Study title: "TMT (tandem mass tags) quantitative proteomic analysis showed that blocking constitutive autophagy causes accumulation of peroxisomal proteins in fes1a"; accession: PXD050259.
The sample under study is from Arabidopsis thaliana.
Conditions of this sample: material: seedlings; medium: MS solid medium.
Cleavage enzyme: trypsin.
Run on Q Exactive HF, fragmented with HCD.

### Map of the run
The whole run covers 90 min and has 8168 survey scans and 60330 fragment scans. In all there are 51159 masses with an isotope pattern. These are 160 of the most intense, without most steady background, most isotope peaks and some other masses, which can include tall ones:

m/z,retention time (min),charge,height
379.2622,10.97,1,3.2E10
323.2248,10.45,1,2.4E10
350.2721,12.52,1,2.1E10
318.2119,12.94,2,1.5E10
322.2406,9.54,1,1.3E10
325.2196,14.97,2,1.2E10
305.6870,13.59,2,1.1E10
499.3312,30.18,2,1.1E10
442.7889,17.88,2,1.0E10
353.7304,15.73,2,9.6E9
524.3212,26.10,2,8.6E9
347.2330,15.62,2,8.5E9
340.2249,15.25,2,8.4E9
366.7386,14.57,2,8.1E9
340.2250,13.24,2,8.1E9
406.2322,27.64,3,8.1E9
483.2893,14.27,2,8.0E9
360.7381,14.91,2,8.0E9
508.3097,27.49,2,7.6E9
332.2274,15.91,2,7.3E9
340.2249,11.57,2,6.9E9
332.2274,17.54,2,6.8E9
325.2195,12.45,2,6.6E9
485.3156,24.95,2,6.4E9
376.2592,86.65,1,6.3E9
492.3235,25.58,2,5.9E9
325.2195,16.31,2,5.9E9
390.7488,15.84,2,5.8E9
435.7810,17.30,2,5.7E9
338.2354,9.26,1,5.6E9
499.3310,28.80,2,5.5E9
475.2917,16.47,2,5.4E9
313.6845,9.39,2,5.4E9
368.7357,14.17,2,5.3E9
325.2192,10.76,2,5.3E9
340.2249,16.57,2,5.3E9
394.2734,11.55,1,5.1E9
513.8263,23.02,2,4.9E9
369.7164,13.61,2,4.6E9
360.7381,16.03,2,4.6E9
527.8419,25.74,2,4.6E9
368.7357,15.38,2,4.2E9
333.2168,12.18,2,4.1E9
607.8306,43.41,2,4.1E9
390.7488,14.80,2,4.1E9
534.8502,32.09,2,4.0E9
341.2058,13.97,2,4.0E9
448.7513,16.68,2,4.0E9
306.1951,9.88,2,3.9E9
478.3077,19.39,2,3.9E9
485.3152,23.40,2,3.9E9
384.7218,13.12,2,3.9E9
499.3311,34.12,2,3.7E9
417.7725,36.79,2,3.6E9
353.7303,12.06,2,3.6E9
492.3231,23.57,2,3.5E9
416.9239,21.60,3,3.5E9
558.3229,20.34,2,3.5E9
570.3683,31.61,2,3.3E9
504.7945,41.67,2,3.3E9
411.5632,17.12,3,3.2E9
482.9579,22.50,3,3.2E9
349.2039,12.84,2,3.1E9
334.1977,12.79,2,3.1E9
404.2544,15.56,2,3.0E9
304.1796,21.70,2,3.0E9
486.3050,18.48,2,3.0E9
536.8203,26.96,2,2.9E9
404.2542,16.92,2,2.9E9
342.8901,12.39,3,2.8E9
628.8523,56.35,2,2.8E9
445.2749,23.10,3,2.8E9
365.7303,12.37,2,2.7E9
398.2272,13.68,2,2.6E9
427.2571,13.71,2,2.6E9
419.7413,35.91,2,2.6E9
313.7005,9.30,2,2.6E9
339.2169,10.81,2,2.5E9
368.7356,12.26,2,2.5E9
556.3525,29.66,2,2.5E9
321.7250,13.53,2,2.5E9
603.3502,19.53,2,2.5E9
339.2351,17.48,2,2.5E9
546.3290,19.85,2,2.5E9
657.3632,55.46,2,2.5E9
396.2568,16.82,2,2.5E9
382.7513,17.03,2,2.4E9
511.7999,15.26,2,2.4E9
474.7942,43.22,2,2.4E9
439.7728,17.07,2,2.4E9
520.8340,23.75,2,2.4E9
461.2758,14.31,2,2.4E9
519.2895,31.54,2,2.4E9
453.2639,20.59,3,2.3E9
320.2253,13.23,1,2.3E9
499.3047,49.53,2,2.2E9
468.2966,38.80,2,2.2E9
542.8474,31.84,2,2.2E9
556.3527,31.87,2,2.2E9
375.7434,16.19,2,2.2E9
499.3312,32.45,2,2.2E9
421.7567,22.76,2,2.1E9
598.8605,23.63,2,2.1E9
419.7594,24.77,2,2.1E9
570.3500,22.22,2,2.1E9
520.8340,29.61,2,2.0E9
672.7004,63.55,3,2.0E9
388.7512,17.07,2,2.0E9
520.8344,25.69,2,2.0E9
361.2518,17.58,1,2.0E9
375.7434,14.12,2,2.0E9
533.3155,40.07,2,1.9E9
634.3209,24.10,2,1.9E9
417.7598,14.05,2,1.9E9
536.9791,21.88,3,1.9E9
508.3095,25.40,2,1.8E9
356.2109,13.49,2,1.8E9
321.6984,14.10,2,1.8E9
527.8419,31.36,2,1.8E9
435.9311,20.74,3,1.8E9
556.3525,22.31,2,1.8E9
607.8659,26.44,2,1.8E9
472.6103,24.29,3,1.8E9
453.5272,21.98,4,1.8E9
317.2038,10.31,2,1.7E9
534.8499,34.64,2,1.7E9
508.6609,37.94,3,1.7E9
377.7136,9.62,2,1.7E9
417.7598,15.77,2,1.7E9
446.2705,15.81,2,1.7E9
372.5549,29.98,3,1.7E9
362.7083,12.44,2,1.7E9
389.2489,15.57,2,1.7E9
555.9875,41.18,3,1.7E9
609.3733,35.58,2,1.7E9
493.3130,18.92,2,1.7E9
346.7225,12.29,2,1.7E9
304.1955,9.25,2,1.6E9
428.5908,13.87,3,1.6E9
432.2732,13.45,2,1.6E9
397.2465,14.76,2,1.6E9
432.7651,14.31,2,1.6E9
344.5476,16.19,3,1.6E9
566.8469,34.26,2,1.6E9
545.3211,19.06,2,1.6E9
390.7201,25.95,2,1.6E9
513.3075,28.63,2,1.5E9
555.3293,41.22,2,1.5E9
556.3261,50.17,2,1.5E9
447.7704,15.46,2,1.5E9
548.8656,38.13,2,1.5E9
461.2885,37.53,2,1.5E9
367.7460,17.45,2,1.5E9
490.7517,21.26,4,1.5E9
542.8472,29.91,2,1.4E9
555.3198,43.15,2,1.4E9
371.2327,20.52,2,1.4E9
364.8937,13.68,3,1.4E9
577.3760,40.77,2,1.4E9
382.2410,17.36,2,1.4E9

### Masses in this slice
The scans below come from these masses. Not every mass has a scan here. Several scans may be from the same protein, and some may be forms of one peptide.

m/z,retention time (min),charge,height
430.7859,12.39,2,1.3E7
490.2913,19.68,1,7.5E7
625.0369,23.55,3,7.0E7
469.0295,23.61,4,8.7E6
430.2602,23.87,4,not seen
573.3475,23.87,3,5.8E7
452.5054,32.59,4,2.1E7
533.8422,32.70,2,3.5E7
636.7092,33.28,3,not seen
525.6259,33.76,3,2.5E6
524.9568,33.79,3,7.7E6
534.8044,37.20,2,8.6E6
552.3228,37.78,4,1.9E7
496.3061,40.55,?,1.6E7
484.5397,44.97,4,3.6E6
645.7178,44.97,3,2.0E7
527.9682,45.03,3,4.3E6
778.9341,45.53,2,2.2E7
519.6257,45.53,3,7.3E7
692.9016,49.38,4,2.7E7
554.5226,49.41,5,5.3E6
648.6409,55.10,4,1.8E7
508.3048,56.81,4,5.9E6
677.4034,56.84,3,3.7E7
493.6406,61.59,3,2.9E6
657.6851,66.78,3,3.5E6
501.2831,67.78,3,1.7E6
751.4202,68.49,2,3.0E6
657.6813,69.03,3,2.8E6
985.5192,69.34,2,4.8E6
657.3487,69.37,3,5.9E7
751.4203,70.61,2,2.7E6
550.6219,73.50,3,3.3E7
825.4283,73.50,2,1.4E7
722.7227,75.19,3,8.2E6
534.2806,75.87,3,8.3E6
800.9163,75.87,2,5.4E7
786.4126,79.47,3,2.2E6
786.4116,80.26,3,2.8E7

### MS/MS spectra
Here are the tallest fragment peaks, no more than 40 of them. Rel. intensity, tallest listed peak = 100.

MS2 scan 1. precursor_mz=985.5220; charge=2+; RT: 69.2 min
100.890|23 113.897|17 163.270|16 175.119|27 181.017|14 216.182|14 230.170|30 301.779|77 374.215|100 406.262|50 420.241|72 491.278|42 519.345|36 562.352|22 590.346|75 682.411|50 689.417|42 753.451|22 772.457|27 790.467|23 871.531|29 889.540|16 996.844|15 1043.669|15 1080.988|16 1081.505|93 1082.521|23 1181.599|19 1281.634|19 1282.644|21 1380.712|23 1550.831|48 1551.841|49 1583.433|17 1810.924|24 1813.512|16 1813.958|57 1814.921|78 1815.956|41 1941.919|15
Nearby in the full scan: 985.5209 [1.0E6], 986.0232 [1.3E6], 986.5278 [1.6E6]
Possible peptides:
  (+304.21)-DAVVTVPAYFNDAQR 99%
From: Heat shock 70 kDa protein BIP1 (BIP1, Q9LKR3) (or a close relative)
Assigned peaks:
175.119 → y1
374.215 → y3
420.241 → b1
491.278 → b2
562.352 → a3
590.346 → b3
689.417 → b4
772.457 → b5-H2O
790.467 → b5
871.531 → b6-H2O
889.540 → b6
1081.505 → y9
1281.634 → y11
1282.644 → y11 isotope
1380.712 → y12

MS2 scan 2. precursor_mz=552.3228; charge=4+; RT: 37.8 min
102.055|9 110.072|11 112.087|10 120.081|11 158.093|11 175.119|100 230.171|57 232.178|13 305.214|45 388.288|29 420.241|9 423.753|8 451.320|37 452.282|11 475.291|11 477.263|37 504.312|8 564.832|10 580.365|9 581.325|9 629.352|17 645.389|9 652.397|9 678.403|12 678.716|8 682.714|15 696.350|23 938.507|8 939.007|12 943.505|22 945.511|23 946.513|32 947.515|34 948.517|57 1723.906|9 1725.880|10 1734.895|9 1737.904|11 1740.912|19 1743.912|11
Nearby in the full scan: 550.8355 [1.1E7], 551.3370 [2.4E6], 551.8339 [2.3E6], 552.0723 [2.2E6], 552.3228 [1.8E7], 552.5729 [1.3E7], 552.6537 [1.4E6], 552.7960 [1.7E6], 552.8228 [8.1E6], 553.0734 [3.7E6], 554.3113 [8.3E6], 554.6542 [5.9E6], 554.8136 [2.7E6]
Possible peptides:
  (+304.21)-FEDK(+304.21)EVQK(+304.21)DR 99%
From: Heat shock 70 kDa protein BIP1 (BIP1, Q9LKR3) (or a close relative)
Assigned peaks:
102.055 → imm(E)
112.087 → imm(R-NH3)
120.081 → imm(F)
158.093 → y1-NH3
175.119 → y1
305.214 → cleaved tag
452.282 → b1
475.291 → y5++
504.312 → y7+++
564.832 → b4++
581.325 → b2
629.352 → b5++
696.350 → b3

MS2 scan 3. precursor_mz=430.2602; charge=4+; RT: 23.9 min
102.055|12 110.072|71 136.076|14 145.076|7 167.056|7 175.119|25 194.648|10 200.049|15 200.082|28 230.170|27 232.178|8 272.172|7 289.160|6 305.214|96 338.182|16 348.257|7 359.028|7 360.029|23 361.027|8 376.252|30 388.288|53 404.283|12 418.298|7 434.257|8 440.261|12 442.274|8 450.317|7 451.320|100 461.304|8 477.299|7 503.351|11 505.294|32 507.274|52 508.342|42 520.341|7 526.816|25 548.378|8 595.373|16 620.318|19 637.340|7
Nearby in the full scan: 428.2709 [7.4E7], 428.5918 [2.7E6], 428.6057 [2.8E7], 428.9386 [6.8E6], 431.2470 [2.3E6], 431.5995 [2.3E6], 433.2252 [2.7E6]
Possible peptides:
  (+304.21)-AEDK(+304.21)ASGK(+304.21) 99%
From: Heat shock 70 kDa protein BIP1 (BIP1, Q9LKR3) (or a close relative)
Assigned peaks:
102.055 → imm(E)
305.214 → cleaved tag
348.257 → a1
376.252 → b1
451.320 → y1
477.299 → a2
505.294 → b2
508.342 → y2
526.816 → b4++
595.373 → y3
620.318 → b3

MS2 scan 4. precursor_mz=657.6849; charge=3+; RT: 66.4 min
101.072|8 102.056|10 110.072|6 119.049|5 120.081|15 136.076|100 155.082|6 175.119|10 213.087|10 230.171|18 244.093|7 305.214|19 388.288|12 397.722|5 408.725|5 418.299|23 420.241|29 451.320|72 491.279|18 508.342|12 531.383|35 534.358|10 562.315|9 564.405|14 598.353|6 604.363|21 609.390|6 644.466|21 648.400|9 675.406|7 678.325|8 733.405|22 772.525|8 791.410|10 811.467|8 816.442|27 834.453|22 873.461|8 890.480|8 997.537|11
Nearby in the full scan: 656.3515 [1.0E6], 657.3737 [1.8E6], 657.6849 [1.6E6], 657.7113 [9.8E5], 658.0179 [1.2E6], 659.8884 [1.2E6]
Possible peptides:
  (+304.21)-N(+0.98)ALETYVYNM(+15.99)K(+304.21) 98%
From: Heat shock 70 kDa protein BIP1 (BIP1, Q9LKR3) (or a close relative)
Assigned peaks:
102.056 → imm(E)
136.076 → imm(Y)
305.214 → cleaved tag
420.241 → b1
451.320 → y1
491.279 → b2
534.358 → y2-CH4SO
598.353 → y2
604.363 → b3
648.400 → y3-CH4SO
733.405 → b4
811.467 → y4-CH4SO
816.442 → b5-H2O
834.453 → b5

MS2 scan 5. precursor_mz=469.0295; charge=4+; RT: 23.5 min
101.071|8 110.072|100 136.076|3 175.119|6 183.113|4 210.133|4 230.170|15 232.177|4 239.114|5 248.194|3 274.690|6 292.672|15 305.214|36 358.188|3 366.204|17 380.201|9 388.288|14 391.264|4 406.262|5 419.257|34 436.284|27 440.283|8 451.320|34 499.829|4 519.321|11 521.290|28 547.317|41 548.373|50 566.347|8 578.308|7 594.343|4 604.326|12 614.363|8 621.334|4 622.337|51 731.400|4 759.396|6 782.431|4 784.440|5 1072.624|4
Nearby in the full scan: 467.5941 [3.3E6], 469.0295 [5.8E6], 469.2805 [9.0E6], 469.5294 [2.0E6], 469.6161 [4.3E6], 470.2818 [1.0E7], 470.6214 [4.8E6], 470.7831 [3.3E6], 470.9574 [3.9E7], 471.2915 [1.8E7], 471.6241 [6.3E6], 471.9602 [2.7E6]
Possible peptides:
  (+304.21)-NQVNDK(+304.21)DK(+304.21) 99%
From: Heat shock 70 kDa protein BIP1 (BIP1, Q9LKR3)
Assigned peaks:
101.071 → imm(Q)
305.214 → cleaved tag
391.264 → a1
419.257 → b1
451.320 → y1
499.829 → y3++
519.321 → a2
547.317 → b2
566.347 → y2
614.363 → y5++

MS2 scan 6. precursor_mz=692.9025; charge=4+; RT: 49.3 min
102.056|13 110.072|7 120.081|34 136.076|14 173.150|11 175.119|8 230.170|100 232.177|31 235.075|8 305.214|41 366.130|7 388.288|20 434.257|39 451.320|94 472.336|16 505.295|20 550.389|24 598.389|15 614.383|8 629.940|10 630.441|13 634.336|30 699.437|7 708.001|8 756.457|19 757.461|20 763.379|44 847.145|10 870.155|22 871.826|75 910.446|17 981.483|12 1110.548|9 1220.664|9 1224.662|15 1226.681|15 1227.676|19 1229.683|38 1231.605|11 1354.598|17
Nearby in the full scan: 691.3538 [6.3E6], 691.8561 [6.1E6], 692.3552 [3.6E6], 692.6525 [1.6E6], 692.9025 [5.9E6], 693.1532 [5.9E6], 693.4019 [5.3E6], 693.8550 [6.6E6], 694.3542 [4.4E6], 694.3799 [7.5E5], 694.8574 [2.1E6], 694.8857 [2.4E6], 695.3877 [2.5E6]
Possible peptides:
  (+304.21)-EAEEFAEEDK(+304.21)K(+304.21)VK(+304.21) 99%
From: Heat shock 70 kDa protein BIP1 (BIP1, Q9LKR3) (or a close relative)
Assigned peaks:
102.056 → imm(E)
120.081 → imm(F)
305.214 → cleaved tag
434.257 → b1
451.320 → y1
472.336 → y4+++
505.295 → b2
550.389 → y2
634.336 → b3
708.001 → y4++
763.379 → b4
910.446 → b5
981.483 → b6
1354.598 → b9

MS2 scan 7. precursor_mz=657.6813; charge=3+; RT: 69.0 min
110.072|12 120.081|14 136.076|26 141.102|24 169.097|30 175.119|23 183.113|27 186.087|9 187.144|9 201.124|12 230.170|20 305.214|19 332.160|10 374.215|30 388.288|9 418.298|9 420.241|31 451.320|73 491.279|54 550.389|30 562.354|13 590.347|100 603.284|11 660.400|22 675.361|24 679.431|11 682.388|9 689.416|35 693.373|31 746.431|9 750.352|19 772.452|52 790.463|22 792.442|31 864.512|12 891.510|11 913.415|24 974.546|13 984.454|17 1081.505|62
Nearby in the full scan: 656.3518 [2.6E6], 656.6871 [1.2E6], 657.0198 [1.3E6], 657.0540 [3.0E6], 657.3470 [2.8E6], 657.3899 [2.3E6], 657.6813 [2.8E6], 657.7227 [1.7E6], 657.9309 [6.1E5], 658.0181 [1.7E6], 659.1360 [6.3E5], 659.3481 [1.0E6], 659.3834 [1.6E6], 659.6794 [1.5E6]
Possible peptides:
  (+304.21)-DAVVTVPAYFNDAQR with an M+1 precursor 99%
From: Heat shock 70 kDa protein BIP1 (BIP1, Q9LKR3) (or a close relative)
Assigned peaks:
120.081 → imm(F)
136.076 → imm(Y)
141.102 → internal PA-CO
169.097 → internal PA
175.119 → y1
183.113 → internal VT-H2O
201.124 → internal VT
305.214 → cleaved tag
332.160 → internal PAY
374.215 → y3
420.241 → b1
491.279 → b2
562.354 → a3
590.347 → b3
603.284 → y5
689.416 → b4
750.352 → y6
772.452 → b5-H2O
790.463 → b5
913.415 → y7
984.454 → y8
1081.505 → y9

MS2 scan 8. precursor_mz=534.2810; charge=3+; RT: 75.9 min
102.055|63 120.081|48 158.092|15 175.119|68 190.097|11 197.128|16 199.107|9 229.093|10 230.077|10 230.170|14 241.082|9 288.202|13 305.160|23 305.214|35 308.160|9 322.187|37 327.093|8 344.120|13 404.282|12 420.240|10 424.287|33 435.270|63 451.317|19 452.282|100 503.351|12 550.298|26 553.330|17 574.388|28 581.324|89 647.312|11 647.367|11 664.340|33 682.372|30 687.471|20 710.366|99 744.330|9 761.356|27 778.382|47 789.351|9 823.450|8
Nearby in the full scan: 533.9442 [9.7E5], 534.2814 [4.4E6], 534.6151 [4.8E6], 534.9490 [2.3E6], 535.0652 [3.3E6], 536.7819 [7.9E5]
Possible peptides:
  (+304.21)-FEELNNDLFR 99%
From: Heat shock 70 kDa protein BIP1 (BIP1, Q9LKR3) (or a close relative)
Assigned peaks:
102.055 → imm(E)
120.081 → imm(F)
158.092 → y1-NH3
175.119 → y1
229.093 → internal NN
230.077 → internal ND
305.160 → y2-NH3
305.214 → cleaved tag
322.187 → y2
344.120 → internal NND
424.287 → a1
435.270 → y3
452.282 → b1
550.298 → y4
553.330 → a2
581.324 → b2
647.312 → y5-NH3
664.340 → y5
682.372 → a3
710.366 → b3
761.356 → y6-NH3
778.382 → y6
823.450 → b4

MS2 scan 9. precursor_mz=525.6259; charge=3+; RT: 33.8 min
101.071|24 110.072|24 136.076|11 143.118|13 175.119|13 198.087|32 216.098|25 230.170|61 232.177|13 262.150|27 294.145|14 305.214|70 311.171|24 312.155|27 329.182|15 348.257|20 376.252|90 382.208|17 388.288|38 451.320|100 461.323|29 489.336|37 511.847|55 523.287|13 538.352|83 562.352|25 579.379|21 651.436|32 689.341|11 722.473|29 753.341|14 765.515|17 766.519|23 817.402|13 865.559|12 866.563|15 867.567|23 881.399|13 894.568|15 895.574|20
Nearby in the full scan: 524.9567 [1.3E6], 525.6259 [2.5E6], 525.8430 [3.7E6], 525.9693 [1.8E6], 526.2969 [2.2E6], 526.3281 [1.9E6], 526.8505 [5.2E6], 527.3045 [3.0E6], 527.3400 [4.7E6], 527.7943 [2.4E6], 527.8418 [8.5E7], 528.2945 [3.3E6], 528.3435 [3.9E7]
Possible peptides:
  (+304.21)-AM(+15.99)DDAGLQK(+304.21) with an M+2 precursor 99%
From: Heat shock 70 kDa protein BIP1 (BIP1, Q9LKR3) (or a close relative)
Assigned peaks:
101.071 → imm(Q)
305.214 → cleaved tag
348.257 → a1
376.252 → b1
451.320 → y1
523.287 → b2
562.352 → y2-NH3
579.379 → y2
689.341 → b4-CH4SO
753.341 → b4
817.402 → b6-CH4SO
881.399 → b6

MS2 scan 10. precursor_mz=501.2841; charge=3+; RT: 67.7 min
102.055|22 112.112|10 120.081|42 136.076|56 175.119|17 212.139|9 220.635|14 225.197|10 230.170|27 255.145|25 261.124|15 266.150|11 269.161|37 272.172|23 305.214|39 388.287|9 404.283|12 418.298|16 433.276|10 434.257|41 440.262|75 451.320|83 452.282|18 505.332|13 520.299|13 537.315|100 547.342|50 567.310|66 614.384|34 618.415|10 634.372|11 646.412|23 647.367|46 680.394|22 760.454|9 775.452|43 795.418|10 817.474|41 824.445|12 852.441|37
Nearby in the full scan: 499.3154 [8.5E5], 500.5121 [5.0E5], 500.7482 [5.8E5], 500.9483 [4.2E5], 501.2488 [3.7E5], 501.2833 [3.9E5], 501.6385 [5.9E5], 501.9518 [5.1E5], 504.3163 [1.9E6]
Possible peptides:
  (+304.21)-FDLN(+0.98)GIPPAPR 90%
From: Heat shock 70 kDa protein BIP1 (BIP1, Q9LKR3)
Assigned peaks:
120.081 → imm(F)
175.119 → y1
220.635 → y4++
255.145 → y2-NH3
266.150 → internal PPA
269.161 → y5++
272.172 → y2
305.214 → cleaved tag
440.262 → y4
452.282 → b1
537.315 → y5
567.310 → b2
680.394 → b3
795.418 → b4
824.445 → a5
852.441 → b5

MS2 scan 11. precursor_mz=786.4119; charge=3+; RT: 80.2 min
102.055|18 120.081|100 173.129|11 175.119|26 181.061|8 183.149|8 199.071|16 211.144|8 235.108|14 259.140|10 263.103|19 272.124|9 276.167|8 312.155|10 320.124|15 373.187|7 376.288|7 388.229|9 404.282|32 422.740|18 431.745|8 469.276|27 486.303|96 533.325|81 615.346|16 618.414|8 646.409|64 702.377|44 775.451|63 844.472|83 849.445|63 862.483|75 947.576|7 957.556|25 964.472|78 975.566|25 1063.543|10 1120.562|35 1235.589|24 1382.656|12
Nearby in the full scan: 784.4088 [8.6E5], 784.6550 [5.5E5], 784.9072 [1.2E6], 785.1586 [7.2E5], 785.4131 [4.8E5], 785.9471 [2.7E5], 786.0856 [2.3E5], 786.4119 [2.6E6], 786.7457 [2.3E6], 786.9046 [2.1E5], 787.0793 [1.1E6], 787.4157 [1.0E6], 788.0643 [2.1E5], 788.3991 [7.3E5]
Possible peptides:
  (+304.21)-VEIESLFDGVDFSEPLTR 99%
From: Heat shock 70 kDa protein BIP1 (BIP1, Q9LKR3) (or a close relative)
Assigned peaks:
102.055 → imm(E)
120.081 → imm(F)
175.119 → y1
183.149 → internal PL-CO
211.144 → internal PL
235.108 → internal FS
259.140 → y2-NH3
263.103 → internal FD
272.124 → internal DGV
276.167 → y2
320.124 → internal FDG
376.288 → a1
404.282 → b1
469.276 → y4-NH3
486.303 → y4
533.325 → b2
615.346 → y5
618.414 → a3
646.409 → b3
702.377 → y6
775.451 → b4
844.472 → b5-H2O
849.445 → y7
862.483 → b5
947.576 → a6
957.556 → b6-H2O
964.472 → y8
975.566 → b6
1063.543 → y9
1120.562 → y10
1235.589 → y11
1382.656 → y12

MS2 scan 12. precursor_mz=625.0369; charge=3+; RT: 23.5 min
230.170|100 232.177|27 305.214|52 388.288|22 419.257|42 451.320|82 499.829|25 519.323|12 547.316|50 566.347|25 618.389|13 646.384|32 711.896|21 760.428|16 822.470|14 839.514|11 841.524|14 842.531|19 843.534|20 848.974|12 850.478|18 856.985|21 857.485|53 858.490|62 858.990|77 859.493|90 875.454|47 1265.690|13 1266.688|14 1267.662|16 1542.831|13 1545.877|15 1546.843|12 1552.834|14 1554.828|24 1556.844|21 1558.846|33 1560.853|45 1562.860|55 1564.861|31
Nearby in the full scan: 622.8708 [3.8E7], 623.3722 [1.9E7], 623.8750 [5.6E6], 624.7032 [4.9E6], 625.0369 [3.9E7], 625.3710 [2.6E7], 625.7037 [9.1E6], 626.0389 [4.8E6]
Same neutral mass as scan 5, in a different charge state and at about the same time. Shared peaks include that scan's b1, b2, y1, y2 and y3++.
Possible peptides:
  (+304.21)-NQVNDK(+304.21)DK(+304.21) 99%
From: Heat shock 70 kDa protein BIP1 (BIP1, Q9LKR3)
Assigned peaks:
305.214 → cleaved tag
419.257 → b1
451.320 → y1
499.829 → y3++
519.323 → a2
547.316 → b2
566.347 → y2
618.389 → a3
646.384 → b3
711.896 → b7++
760.428 → b4
875.454 → b5

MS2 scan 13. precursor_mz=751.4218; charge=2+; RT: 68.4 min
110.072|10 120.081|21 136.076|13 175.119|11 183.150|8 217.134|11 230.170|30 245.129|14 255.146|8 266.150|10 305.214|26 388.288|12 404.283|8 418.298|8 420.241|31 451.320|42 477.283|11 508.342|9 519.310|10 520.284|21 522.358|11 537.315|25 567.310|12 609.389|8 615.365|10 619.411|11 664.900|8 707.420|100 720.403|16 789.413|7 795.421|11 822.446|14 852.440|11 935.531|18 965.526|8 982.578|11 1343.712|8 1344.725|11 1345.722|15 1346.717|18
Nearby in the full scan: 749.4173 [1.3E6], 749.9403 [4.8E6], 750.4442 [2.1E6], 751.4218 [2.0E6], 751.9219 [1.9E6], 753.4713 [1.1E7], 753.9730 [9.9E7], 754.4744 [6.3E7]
The same neutral mass as scan 10, at another charge. The peaks in common include that scan's b2, b4, b5, y1 and y5.
Possible peptides:
  (+304.21)-FDLN(+0.98)GIPPAPR 98%
From: Heat shock 70 kDa protein BIP1 (BIP1, Q9LKR3)
Assigned peaks:
120.081 → imm(F)
175.119 → y1
255.146 → y2-NH3
266.150 → internal PPA
305.214 → cleaved tag
520.284 → y5-NH3
537.315 → y5
567.310 → b2
707.420 → y7
795.421 → b4
822.446 → y8
852.440 → b5
935.531 → y9
965.526 → b6

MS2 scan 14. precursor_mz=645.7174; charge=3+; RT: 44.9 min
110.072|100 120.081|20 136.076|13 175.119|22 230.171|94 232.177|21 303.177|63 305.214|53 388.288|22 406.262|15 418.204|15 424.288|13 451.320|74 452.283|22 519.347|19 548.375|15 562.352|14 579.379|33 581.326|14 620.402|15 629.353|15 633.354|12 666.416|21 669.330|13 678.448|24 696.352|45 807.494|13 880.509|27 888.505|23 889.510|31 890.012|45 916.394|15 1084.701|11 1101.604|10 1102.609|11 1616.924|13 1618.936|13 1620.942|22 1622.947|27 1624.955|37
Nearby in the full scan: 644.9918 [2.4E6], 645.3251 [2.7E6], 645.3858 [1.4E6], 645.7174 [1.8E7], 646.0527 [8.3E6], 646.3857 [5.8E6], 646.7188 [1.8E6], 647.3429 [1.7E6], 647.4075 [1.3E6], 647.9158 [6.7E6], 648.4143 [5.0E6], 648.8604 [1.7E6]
Against scan 2, the neutral mass is about 271.13 Da lighter. The peaks in common include scan 2's b1, b2, b3 and b5++.
Possible peptides:
  (+304.21)-FEDK(+304.21)EVQK(+304.21) 99%
From: Heat shock 70 kDa protein BIP1 (BIP1, Q9LKR3) (or a close relative)
Assigned peaks:
120.081 → imm(F)
305.214 → cleaved tag
424.288 → a1
451.320 → y1
452.283 → b1
562.352 → y2-NH3
579.379 → y2
581.326 → b2
620.402 → y5++
629.353 → b5++
678.448 → y3
696.352 → b3
807.494 → y4

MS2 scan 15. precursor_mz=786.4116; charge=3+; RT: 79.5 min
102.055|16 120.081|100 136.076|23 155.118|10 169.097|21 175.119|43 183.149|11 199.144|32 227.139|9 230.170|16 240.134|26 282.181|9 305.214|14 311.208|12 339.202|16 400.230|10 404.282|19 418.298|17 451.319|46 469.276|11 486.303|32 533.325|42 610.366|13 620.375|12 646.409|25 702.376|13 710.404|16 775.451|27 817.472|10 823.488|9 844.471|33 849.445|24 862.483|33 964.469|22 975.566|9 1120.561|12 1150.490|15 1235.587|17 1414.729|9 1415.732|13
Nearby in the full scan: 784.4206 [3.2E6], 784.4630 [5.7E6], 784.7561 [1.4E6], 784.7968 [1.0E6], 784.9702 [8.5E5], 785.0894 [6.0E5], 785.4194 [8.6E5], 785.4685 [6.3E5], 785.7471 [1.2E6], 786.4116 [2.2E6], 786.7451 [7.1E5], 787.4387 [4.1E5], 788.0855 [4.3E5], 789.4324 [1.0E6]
The same precursor as scan 11. The peaks in common include that scan's b6, y1, y4, y6, y7, y8, y10 and y11.
Possible peptides:
  (+304.21)-VEIESLFDGVDFSEPLTR 99%
From: Heat shock 70 kDa protein BIP1 (BIP1, Q9LKR3) (or a close relative)
Assigned peaks:
102.055 → imm(E)
120.081 → imm(F)
175.119 → y1
305.214 → cleaved tag
404.282 → b1
469.276 → y4-NH3
486.303 → y4
533.325 → b2
646.409 → b3
702.376 → y6
775.451 → b4
844.471 → b5-H2O
849.445 → y7
862.483 → b5
964.469 → y8
975.566 → b6
1120.561 → y10
1235.587 → y11

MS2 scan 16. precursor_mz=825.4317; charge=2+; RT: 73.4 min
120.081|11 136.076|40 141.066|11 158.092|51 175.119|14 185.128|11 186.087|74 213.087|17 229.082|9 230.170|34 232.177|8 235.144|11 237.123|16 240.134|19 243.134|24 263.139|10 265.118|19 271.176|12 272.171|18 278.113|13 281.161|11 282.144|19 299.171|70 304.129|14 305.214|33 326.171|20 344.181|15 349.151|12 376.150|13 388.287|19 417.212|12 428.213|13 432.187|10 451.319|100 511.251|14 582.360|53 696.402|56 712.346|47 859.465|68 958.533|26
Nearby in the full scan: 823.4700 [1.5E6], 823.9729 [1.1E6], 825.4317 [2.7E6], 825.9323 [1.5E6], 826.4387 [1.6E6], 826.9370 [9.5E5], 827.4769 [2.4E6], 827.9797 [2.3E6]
Possible peptides:
  NALETYVYNMK(+304.21) 99%
From: Heat shock 70 kDa protein BIP1 (BIP1, Q9LKR3) (or a close relative)
Assigned peaks:
136.076 → imm(Y)
158.092 → a2
185.128 → internal AL
186.087 → b2
235.144 → internal YV-CO
237.123 → internal TY-CO
243.134 → internal LE
263.139 → internal YV
265.118 → internal TY
271.176 → a3
278.113 → internal YN
281.161 → b3-H2O
282.144 → b3-NH3
299.171 → b3
305.214 → cleaved tag
326.171 → internal LET-H2O
344.181 → internal LET
428.213 → b4
451.319 → y1
511.251 → b5-H2O
582.360 → y2
696.402 → y3
859.465 → y4
958.533 → y5

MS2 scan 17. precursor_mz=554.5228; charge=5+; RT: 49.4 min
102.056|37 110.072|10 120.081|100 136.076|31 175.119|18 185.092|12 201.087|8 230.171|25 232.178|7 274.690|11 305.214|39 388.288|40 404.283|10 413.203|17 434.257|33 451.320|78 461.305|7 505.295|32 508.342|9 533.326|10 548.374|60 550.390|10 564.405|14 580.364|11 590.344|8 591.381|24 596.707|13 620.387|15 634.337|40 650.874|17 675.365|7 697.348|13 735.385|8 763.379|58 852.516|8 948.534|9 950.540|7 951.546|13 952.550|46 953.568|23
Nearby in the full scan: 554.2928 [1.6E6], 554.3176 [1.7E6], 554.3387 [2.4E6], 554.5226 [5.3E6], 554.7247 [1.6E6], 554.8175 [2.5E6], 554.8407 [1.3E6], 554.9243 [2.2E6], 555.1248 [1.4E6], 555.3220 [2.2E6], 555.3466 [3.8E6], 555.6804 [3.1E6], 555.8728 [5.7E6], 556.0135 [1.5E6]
Same neutral mass as scan 6, at another charge and at about the same time. Recurring here: scan 6's b1, b2, b3, b4, y1 and y2.
Possible peptides:
  (+304.21)-EAEEFAEEDK(+304.21)K(+304.21)VK(+304.21) 99%
From: Heat shock 70 kDa protein BIP1 (BIP1, Q9LKR3) (or a close relative)
Assigned peaks:
102.056 → imm(E)
120.081 → imm(F)
201.087 → internal AE
305.214 → cleaved tag
434.257 → b1
451.320 → y1
505.295 → b2
550.390 → y2
596.707 → y7+++
620.387 → y8+++
634.337 → b3
735.385 → a4
763.379 → b4

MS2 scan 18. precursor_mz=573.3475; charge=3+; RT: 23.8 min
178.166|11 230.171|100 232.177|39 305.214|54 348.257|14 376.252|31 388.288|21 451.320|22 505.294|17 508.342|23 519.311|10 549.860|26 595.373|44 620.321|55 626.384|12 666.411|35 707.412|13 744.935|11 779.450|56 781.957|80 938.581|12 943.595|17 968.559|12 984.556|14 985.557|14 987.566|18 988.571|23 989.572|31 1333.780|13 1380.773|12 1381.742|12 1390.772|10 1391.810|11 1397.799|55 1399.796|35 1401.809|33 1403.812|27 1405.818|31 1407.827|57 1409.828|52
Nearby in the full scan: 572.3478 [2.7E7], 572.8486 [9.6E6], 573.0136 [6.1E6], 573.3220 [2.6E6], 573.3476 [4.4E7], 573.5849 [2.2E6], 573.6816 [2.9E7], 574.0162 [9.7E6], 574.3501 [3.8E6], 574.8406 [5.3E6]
Same neutral mass as scan 3, at another charge and at about the same time. Shared peaks include scan 3's b1, b2, b3, y1, y2 and y3.
Possible peptides:
  (+304.21)-AEDK(+304.21)ASGK(+304.21) 99%
From: Heat shock 70 kDa protein BIP1 (BIP1, Q9LKR3) (or a close relative)
Assigned peaks:
305.214 → cleaved tag
348.257 → a1
376.252 → b1
451.320 → y1
505.294 → b2
508.342 → y2
549.860 → y5++
595.373 → y3
620.321 → b3
666.411 → y4

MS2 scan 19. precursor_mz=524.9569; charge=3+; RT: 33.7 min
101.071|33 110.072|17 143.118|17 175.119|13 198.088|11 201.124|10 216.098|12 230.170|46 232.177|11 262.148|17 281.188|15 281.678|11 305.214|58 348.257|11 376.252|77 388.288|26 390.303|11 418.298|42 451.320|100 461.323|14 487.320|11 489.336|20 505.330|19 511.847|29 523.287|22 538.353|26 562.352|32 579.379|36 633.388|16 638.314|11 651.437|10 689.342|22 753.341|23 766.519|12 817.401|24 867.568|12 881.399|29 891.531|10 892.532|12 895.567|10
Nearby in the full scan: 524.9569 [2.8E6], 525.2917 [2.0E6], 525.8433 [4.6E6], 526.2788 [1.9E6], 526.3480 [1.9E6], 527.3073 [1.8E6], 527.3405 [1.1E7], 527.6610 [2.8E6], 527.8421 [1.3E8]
Possible peptides:
  (+304.21)-AM(+15.99)DDAGLQK(+304.21) 99%
From: Heat shock 70 kDa protein BIP1 (BIP1, Q9LKR3) (or a close relative)
Assigned peaks:
101.071 → imm(Q)
281.678 → y2-NH3++
305.214 → cleaved tag
348.257 → a1
376.252 → b1
451.320 → y1
523.287 → b2
562.352 → y2-NH3
579.379 → y2
638.314 → b3
689.342 → b4-CH4SO
753.341 → b4
817.401 → b6-CH4SO
881.399 → b6

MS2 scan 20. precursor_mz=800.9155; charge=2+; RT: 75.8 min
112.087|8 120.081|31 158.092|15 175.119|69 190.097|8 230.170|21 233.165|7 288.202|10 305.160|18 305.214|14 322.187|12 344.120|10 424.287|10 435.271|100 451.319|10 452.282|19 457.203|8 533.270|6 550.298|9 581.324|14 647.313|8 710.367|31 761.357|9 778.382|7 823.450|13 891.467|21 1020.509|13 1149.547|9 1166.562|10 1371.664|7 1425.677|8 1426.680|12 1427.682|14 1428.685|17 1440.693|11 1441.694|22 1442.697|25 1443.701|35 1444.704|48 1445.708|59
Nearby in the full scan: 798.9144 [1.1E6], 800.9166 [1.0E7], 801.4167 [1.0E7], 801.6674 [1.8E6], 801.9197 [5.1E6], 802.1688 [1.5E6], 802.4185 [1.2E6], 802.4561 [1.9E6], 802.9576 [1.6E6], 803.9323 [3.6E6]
The same neutral mass as scan 8, at another charge and at about the same time. The peaks in common include scan 8's b2, b3, b4, y1, y2, y3, y4 and y6.
Possible peptides:
  (+304.21)-FEELNNDLFR 99%
From: Heat shock 70 kDa protein BIP1 (BIP1, Q9LKR3) (or a close relative)
Assigned peaks:
112.087 → imm(R-NH3)
120.081 → imm(F)
158.092 → y1-NH3
175.119 → y1
305.160 → y2-NH3
305.214 → cleaved tag
322.187 → y2
344.120 → internal NND
424.287 → a1
435.271 → y3
452.282 → b1
457.203 → internal LNND
533.270 → y4-NH3
550.298 → y4
581.324 → b2
647.313 → y5-NH3
710.367 → b3
761.357 → y6-NH3
778.382 → y6
823.450 → b4
891.467 → y7
1020.509 → y8
1149.547 → y9
1166.562 → b7

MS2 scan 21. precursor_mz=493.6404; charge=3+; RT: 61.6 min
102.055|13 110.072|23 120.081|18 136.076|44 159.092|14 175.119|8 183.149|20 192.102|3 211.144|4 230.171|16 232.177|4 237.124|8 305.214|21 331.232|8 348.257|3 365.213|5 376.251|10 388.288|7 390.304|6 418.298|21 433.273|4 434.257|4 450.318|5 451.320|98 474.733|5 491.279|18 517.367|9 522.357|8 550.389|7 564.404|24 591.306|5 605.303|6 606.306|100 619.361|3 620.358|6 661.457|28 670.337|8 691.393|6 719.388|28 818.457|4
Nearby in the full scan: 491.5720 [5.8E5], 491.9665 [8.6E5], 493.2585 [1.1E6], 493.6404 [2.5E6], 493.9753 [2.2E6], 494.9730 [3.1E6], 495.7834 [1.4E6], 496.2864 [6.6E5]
Possible peptides:
  (+304.21)-ADDIVPLK(+304.21) 95%
From: NAD-dependent protein deacylase SRT2 (SRT2, Q94AQ6)
Assigned peaks:
183.149 → internal PL-CO
211.144 → internal PL
305.214 → cleaved tag
331.232 → y3++
348.257 → a1
376.251 → b1
451.320 → y1
491.279 → b2
564.404 → y2
606.306 → b3
661.457 → y3
691.393 → a4
719.388 → b4
818.457 → b5

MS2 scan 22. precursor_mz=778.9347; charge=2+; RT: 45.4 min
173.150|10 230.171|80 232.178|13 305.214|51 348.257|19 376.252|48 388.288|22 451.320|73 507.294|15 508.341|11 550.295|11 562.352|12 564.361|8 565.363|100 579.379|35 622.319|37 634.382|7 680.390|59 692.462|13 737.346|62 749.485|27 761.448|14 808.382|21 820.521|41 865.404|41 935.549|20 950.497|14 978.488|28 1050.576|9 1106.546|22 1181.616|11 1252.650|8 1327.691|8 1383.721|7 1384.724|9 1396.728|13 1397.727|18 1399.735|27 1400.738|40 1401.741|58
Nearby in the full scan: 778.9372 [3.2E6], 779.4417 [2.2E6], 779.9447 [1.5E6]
Relative to scan 19, the neutral mass is about 15.99 Da lighter. Recurring here: scan 19's b1, y1 and y2. Shifted by that mass: scan 19's b2 to 507.294, b3 to 622.319, b4 to 737.346, b6 to 865.404.
Possible peptides:
  (+304.21)-AMDDAGLQK(+304.21) 99%
From: Heat shock 70 kDa protein BIP1 (BIP1, Q9LKR3) (or a close relative)
Assigned peaks:
305.214 → cleaved tag
348.257 → a1
376.252 → b1
451.320 → y1
507.294 → b2
562.352 → y2-NH3
579.379 → y2
622.319 → b3
692.462 → y3
737.346 → b4
749.485 → y4
808.382 → b5
820.521 → y5
865.404 → b6
935.549 → y6
950.497 → a7
978.488 → b7
1050.576 → y7
1106.546 → b8
1181.616 → y8

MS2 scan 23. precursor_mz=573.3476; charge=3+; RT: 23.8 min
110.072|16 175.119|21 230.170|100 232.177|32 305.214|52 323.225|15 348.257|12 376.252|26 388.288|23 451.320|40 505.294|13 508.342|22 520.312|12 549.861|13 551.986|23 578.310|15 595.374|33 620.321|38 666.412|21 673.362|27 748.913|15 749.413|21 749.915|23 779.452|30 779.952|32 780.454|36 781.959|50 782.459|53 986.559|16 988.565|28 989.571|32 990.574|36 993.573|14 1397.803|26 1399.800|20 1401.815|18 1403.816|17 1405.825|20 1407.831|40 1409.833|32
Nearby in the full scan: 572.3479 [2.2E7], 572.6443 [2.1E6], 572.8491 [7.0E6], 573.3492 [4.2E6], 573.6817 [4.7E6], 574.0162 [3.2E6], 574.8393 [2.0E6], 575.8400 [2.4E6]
Same precursor as scan 18 and at about the same time. The peaks in common include that scan's b1, b2, b3, y1, y2, y3, y4 and y5++.
Possible peptides:
  (+304.21)-AEDK(+304.21)ASGK(+304.21) 99%
From: Heat shock 70 kDa protein BIP1 (BIP1, Q9LKR3) (or a close relative)
Assigned peaks:
305.214 → cleaved tag
348.257 → a1
376.252 → b1
451.320 → y1
505.294 → b2
508.342 → y2
549.861 → y5++
595.374 → y3
620.321 → b3
666.412 → y4

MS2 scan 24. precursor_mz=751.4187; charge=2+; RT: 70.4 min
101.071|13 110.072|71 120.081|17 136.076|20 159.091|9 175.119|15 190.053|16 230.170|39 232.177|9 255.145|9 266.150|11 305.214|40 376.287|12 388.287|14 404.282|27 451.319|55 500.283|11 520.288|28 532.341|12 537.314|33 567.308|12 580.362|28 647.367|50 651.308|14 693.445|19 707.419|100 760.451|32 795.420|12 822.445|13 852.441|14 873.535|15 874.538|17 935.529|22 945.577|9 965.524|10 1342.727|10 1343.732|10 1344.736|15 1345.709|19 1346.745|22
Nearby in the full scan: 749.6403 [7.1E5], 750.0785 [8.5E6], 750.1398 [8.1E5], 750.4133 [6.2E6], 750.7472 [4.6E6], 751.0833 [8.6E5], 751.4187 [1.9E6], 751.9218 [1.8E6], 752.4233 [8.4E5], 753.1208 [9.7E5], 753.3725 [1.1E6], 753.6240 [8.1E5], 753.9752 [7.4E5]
Same precursor as scan 13, but 2 min later. Shared peaks include that scan's b4, b5, b6, y1, y5, y7, y8 and y9.
Possible peptides:
  (+304.21)-FDLN(+0.98)GIPPAPR 99%
From: Heat shock 70 kDa protein BIP1 (BIP1, Q9LKR3)
Assigned peaks:
120.081 → imm(F)
175.119 → y1
255.145 → y2-NH3
266.150 → internal PPA
305.214 → cleaved tag
520.288 → y5-NH3
537.314 → y5
567.308 → b2
707.419 → y7
795.420 → b4
822.445 → y8
852.441 → b5
935.529 → y9
965.524 → b6

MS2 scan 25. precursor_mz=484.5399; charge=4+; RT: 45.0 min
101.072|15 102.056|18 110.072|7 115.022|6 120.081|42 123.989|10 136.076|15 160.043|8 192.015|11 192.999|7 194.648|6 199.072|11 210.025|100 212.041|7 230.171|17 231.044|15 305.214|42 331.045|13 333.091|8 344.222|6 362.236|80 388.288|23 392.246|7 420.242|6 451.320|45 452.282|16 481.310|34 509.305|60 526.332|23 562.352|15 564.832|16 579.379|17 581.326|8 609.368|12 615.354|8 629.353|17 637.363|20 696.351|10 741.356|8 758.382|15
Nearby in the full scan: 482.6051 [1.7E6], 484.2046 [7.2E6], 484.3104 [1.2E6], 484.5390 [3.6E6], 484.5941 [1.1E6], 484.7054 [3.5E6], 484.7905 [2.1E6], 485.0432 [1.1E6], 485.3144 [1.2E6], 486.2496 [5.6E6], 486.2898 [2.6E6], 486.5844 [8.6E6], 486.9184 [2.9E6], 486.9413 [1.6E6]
Same neutral mass as scan 14, in a different charge state and at about the same time. Shared peaks include scan 14's b1, b2, b3, b5++, y1 and y2.
Possible peptides:
  (+304.21)-FEDK(+304.21)EVQK(+304.21) 99%
From: Heat shock 70 kDa protein BIP1 (BIP1, Q9LKR3) (or a close relative)
Assigned peaks:
101.072 → imm(Q)
102.056 → imm(E)
120.081 → imm(F)
305.214 → cleaved tag
451.320 → y1
452.282 → b1
562.352 → y2-NH3
564.832 → b4++
579.379 → y2
581.326 → b2
629.353 → b5++
696.351 → b3

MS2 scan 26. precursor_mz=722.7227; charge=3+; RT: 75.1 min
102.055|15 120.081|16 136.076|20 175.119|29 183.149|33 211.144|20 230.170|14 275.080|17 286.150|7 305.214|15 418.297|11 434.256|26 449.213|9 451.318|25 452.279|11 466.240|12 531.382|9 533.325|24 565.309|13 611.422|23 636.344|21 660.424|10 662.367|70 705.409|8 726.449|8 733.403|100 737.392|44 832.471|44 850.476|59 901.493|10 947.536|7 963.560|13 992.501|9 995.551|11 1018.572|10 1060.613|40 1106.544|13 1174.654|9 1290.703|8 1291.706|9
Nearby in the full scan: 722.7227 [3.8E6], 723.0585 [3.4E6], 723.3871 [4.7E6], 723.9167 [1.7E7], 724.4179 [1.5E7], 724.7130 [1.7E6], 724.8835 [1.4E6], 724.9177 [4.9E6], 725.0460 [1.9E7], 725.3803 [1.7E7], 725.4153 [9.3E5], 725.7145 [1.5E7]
Possible peptides:
  (+304.21)-EVEAVC(+57.02)NPIITAVYQR 99%
From: Heat shock 70 kDa protein BIP1 (BIP1, Q9LKR3) (or a close relative)
Assigned peaks:
102.055 → imm(E)
136.076 → imm(Y)
175.119 → y1
183.149 → internal PI-CO
211.144 → internal PI
275.080 → internal C(+57.02)N
286.150 → y2-NH3
305.214 → cleaved tag
434.256 → b1
449.213 → y3-NH3
466.240 → y3
533.325 → b2
565.309 → y4
636.344 → y5
662.367 → b3
705.409 → a4
733.403 → b4
737.392 → y6
832.471 → b5
850.476 → y7
963.560 → y8
992.501 → b6
1060.613 → y9
1106.544 → b7
1174.654 → y10

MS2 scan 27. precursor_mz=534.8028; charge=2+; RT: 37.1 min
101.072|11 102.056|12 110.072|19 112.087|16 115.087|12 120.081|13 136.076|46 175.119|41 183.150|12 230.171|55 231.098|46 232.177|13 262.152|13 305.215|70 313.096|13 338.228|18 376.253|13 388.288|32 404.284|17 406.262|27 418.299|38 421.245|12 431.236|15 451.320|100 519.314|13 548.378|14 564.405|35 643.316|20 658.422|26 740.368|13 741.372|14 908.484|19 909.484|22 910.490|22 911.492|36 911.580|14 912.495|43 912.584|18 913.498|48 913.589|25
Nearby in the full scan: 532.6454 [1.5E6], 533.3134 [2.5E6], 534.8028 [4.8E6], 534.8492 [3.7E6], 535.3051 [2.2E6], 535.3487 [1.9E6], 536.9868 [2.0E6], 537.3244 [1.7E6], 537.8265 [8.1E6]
Possible peptides: no peptide assigned

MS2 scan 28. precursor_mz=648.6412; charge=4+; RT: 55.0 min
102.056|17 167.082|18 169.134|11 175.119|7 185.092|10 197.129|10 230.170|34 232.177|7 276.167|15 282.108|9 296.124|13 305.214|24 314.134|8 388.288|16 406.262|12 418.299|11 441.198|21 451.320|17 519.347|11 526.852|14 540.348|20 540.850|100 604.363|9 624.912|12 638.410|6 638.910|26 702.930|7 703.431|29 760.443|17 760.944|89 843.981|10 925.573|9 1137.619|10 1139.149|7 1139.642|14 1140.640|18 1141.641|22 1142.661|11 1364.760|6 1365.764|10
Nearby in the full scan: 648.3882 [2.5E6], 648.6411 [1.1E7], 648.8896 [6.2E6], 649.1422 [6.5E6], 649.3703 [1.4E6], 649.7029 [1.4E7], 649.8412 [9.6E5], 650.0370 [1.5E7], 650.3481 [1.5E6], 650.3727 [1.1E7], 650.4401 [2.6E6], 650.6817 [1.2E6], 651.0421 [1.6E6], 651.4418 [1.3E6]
Possible peptides:
  (+304.21)-LADK(+304.21)LEGDEK(+304.21)EK(+304.21) 90%
From: Heat shock 70 kDa protein BIP1 (BIP1, Q9LKR3) (or a close relative)
Assigned peaks:
102.056 → imm(E)
305.214 → cleaved tag
418.299 → b1
451.320 → y1
604.363 → b3

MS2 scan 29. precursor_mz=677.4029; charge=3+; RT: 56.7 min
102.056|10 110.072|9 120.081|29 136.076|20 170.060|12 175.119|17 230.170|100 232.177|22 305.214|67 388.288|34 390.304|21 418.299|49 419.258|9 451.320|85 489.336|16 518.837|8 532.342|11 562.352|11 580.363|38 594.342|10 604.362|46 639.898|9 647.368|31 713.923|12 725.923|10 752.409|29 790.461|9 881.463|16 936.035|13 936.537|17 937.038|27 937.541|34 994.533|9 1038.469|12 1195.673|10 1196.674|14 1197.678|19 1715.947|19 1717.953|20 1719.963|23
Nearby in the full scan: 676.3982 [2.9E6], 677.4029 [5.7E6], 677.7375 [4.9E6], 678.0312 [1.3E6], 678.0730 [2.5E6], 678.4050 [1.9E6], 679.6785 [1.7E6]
Compared with scan 28, the neutral mass is about 561.35 Da lighter. Shared peaks include scan 28's b1, b3 and y1.
Possible peptides:
  (+304.21)-LADK(+304.21)LEGDEK(+304.21) 99%
From: Heat shock 70 kDa protein BIP1 (BIP1, Q9LKR3) (or a close relative)
Assigned peaks:
102.056 → imm(E)
305.214 → cleaved tag
390.304 → a1
418.299 → b1
451.320 → y1
489.336 → b2
518.837 → b4++
562.352 → y2-H2O
580.363 → y2
604.362 → b3
639.898 → b6++
713.923 → y7++
725.923 → b8++
752.409 → y4
790.461 → internal DK(+304.21)LE
994.533 → y6

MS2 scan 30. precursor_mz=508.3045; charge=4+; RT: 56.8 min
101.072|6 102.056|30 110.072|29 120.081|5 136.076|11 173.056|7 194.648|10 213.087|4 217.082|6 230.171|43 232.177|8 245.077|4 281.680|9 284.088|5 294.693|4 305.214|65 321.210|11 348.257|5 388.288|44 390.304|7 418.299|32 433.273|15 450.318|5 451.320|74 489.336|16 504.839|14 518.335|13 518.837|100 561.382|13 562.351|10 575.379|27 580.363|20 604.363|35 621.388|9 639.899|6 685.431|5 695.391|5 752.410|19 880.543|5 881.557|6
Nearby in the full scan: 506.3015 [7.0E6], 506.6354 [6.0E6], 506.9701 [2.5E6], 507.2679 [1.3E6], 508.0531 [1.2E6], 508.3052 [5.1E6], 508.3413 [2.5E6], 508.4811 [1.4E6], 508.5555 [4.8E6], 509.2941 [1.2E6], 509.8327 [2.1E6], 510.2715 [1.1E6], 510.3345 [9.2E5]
The same neutral mass as scan 29, at another charge and at about the same time. The peaks in common include that scan's b1, b2, b3, b4++, b6++, y1, y2 and y4.
Possible peptides:
  (+304.21)-LADK(+304.21)LEGDEK(+304.21) 99%
From: Heat shock 70 kDa protein BIP1 (BIP1, Q9LKR3) (or a close relative)
Assigned peaks:
102.056 → imm(E)
173.056 → internal GD
217.082 → internal DE-CO
245.077 → internal DE
281.680 → y2-H2O++
305.214 → cleaved tag
390.304 → a1
418.299 → b1
451.320 → y1
489.336 → b2
518.837 → b4++
562.351 → y2-H2O
575.379 → b5++
580.363 → y2
604.363 → b3
639.899 → b6++
695.391 → y3
752.410 → y4

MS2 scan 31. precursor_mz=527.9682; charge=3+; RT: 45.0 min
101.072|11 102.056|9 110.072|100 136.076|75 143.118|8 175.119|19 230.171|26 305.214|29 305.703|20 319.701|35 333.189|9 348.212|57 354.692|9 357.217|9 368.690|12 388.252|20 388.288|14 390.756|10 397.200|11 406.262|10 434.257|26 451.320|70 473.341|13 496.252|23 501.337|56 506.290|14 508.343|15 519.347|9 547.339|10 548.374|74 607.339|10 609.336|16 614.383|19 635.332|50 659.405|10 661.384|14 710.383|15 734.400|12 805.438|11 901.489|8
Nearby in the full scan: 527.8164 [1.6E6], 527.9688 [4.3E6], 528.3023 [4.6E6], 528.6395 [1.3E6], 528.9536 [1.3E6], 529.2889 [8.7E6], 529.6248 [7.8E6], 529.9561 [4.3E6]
Possible peptides:
  (+304.21)-SNEVAYYK(+304.21) 85%
  other 15%
From: Glycosyltransferase (AT9943_LOCUS5537, A0A7G2E7F0)
Assigned peaks:
102.056 → imm(E)
136.076 → imm(Y)
305.214 → cleaved tag
451.320 → y1
506.290 → b2
607.339 → a3
614.383 → y2
635.332 → b3
734.400 → b4
805.438 → b5

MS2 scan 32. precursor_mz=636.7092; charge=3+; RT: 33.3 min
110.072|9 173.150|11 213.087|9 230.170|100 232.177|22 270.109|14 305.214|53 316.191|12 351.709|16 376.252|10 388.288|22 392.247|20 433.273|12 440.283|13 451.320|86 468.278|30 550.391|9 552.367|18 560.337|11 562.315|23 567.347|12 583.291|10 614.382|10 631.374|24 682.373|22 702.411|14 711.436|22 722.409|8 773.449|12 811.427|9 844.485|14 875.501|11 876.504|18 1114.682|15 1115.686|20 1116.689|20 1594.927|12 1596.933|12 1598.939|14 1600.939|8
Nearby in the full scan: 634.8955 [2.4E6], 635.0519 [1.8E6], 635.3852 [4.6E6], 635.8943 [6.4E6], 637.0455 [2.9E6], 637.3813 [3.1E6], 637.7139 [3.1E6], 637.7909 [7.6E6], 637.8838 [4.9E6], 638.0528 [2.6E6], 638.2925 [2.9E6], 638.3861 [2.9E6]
Possible peptides: no reliable match

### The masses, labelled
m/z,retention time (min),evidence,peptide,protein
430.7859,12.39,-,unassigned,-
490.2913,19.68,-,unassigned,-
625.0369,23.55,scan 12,(+304.21)-NQVNDK(+304.21)DK(+304.21),BIP1
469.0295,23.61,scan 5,(+304.21)-NQVNDK(+304.21)DK(+304.21),BIP1
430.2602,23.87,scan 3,(+304.21)-AEDK(+304.21)ASGK(+304.21),BIP1 (or a close relative)
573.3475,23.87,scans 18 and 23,(+304.21)-AEDK(+304.21)ASGK(+304.21),BIP1 (or a close relative)
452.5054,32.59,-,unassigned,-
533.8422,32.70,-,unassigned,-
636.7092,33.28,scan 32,unassigned,-
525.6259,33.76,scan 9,(+304.21)-AM(+15.99)DDAGLQK(+304.21) with an M+2 precursor,BIP1 (or a close relative)
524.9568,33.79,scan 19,(+304.21)-AM(+15.99)DDAGLQK(+304.21),BIP1 (or a close relative)
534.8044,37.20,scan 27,unassigned,-
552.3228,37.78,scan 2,(+304.21)-FEDK(+304.21)EVQK(+304.21)DR,BIP1 (or a close relative)
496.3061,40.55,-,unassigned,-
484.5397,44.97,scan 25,(+304.21)-FEDK(+304.21)EVQK(+304.21),BIP1 (or a close relative)
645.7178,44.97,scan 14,(+304.21)-FEDK(+304.21)EVQK(+304.21),BIP1 (or a close relative)
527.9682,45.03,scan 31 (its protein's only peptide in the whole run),(+304.21)-SNEVAYYK(+304.21),Glycosyltransferase (A0A7G2E7F0) (rests on one peptide)
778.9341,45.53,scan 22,(+304.21)-AMDDAGLQK(+304.21),BIP1 (or a close relative)
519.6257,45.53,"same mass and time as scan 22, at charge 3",(+304.21)-AMDDAGLQK(+304.21),BIP1 (or a close relative)
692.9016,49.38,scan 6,(+304.21)-EAEEFAEEDK(+304.21)K(+304.21)VK(+304.21),BIP1 (or a close relative)
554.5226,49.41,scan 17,(+304.21)-EAEEFAEEDK(+304.21)K(+304.21)VK(+304.21),BIP1 (or a close relative)
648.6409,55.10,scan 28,(+304.21)-LADK(+304.21)LEGDEK(+304.21)EK(+304.21),BIP1 (or a close relative)
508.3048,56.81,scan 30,(+304.21)-LADK(+304.21)LEGDEK(+304.21),BIP1 (or a close relative)
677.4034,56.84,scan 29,(+304.21)-LADK(+304.21)LEGDEK(+304.21),BIP1 (or a close relative)
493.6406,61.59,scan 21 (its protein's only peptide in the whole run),(+304.21)-ADDIVPLK(+304.21),SRT2 (rests on one peptide)
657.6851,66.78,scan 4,(+304.21)-N(+0.98)ALETYVYNM(+15.99)K(+304.21),BIP1 (or a close relative)
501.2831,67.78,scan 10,(+304.21)-FDLN(+0.98)GIPPAPR,BIP1
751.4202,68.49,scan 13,(+304.21)-FDLN(+0.98)GIPPAPR,BIP1
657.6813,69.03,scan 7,(+304.21)-DAVVTVPAYFNDAQR with an M+1 precursor,BIP1 (or a close relative)
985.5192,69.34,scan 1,(+304.21)-DAVVTVPAYFNDAQR,BIP1 (or a close relative)
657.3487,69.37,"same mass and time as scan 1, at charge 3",(+304.21)-DAVVTVPAYFNDAQR,BIP1 (or a close relative)
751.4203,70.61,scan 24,(+304.21)-FDLN(+0.98)GIPPAPR,BIP1
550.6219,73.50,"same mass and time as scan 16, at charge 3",NALETYVYNMK(+304.21),BIP1 (or a close relative)
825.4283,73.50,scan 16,NALETYVYNMK(+304.21),BIP1 (or a close relative)
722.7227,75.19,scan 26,(+304.21)-EVEAVC(+57.02)NPIITAVYQR,BIP1 (or a close relative)
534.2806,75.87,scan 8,(+304.21)-FEELNNDLFR,BIP1 (or a close relative)
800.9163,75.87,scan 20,(+304.21)-FEELNNDLFR,BIP1 (or a close relative)
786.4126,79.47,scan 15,(+304.21)-VEIESLFDGVDFSEPLTR,BIP1 (or a close relative)
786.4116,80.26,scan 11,(+304.21)-VEIESLFDGVDFSEPLTR,BIP1 (or a close relative)

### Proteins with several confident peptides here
- Scans 1, 2, 3, 4, 5, 6, 7, 8, 9, 10, 11, 12, 13, 14, 15, 16, 17, 18, 19, 20, 22, 23, 24, 25, 26, 28, 29 and 30: 14 peptides of Heat shock 70 kDa protein BIP1 (BIP1, Q9LKR3). These scans cover residues 109-118, 173-187, 313-330, 333-342, 351-359, 490-500, 521-528, 552-564, 571-601 and 630-645 of its 669 residues. 12 of the peptides could also come from a close relative.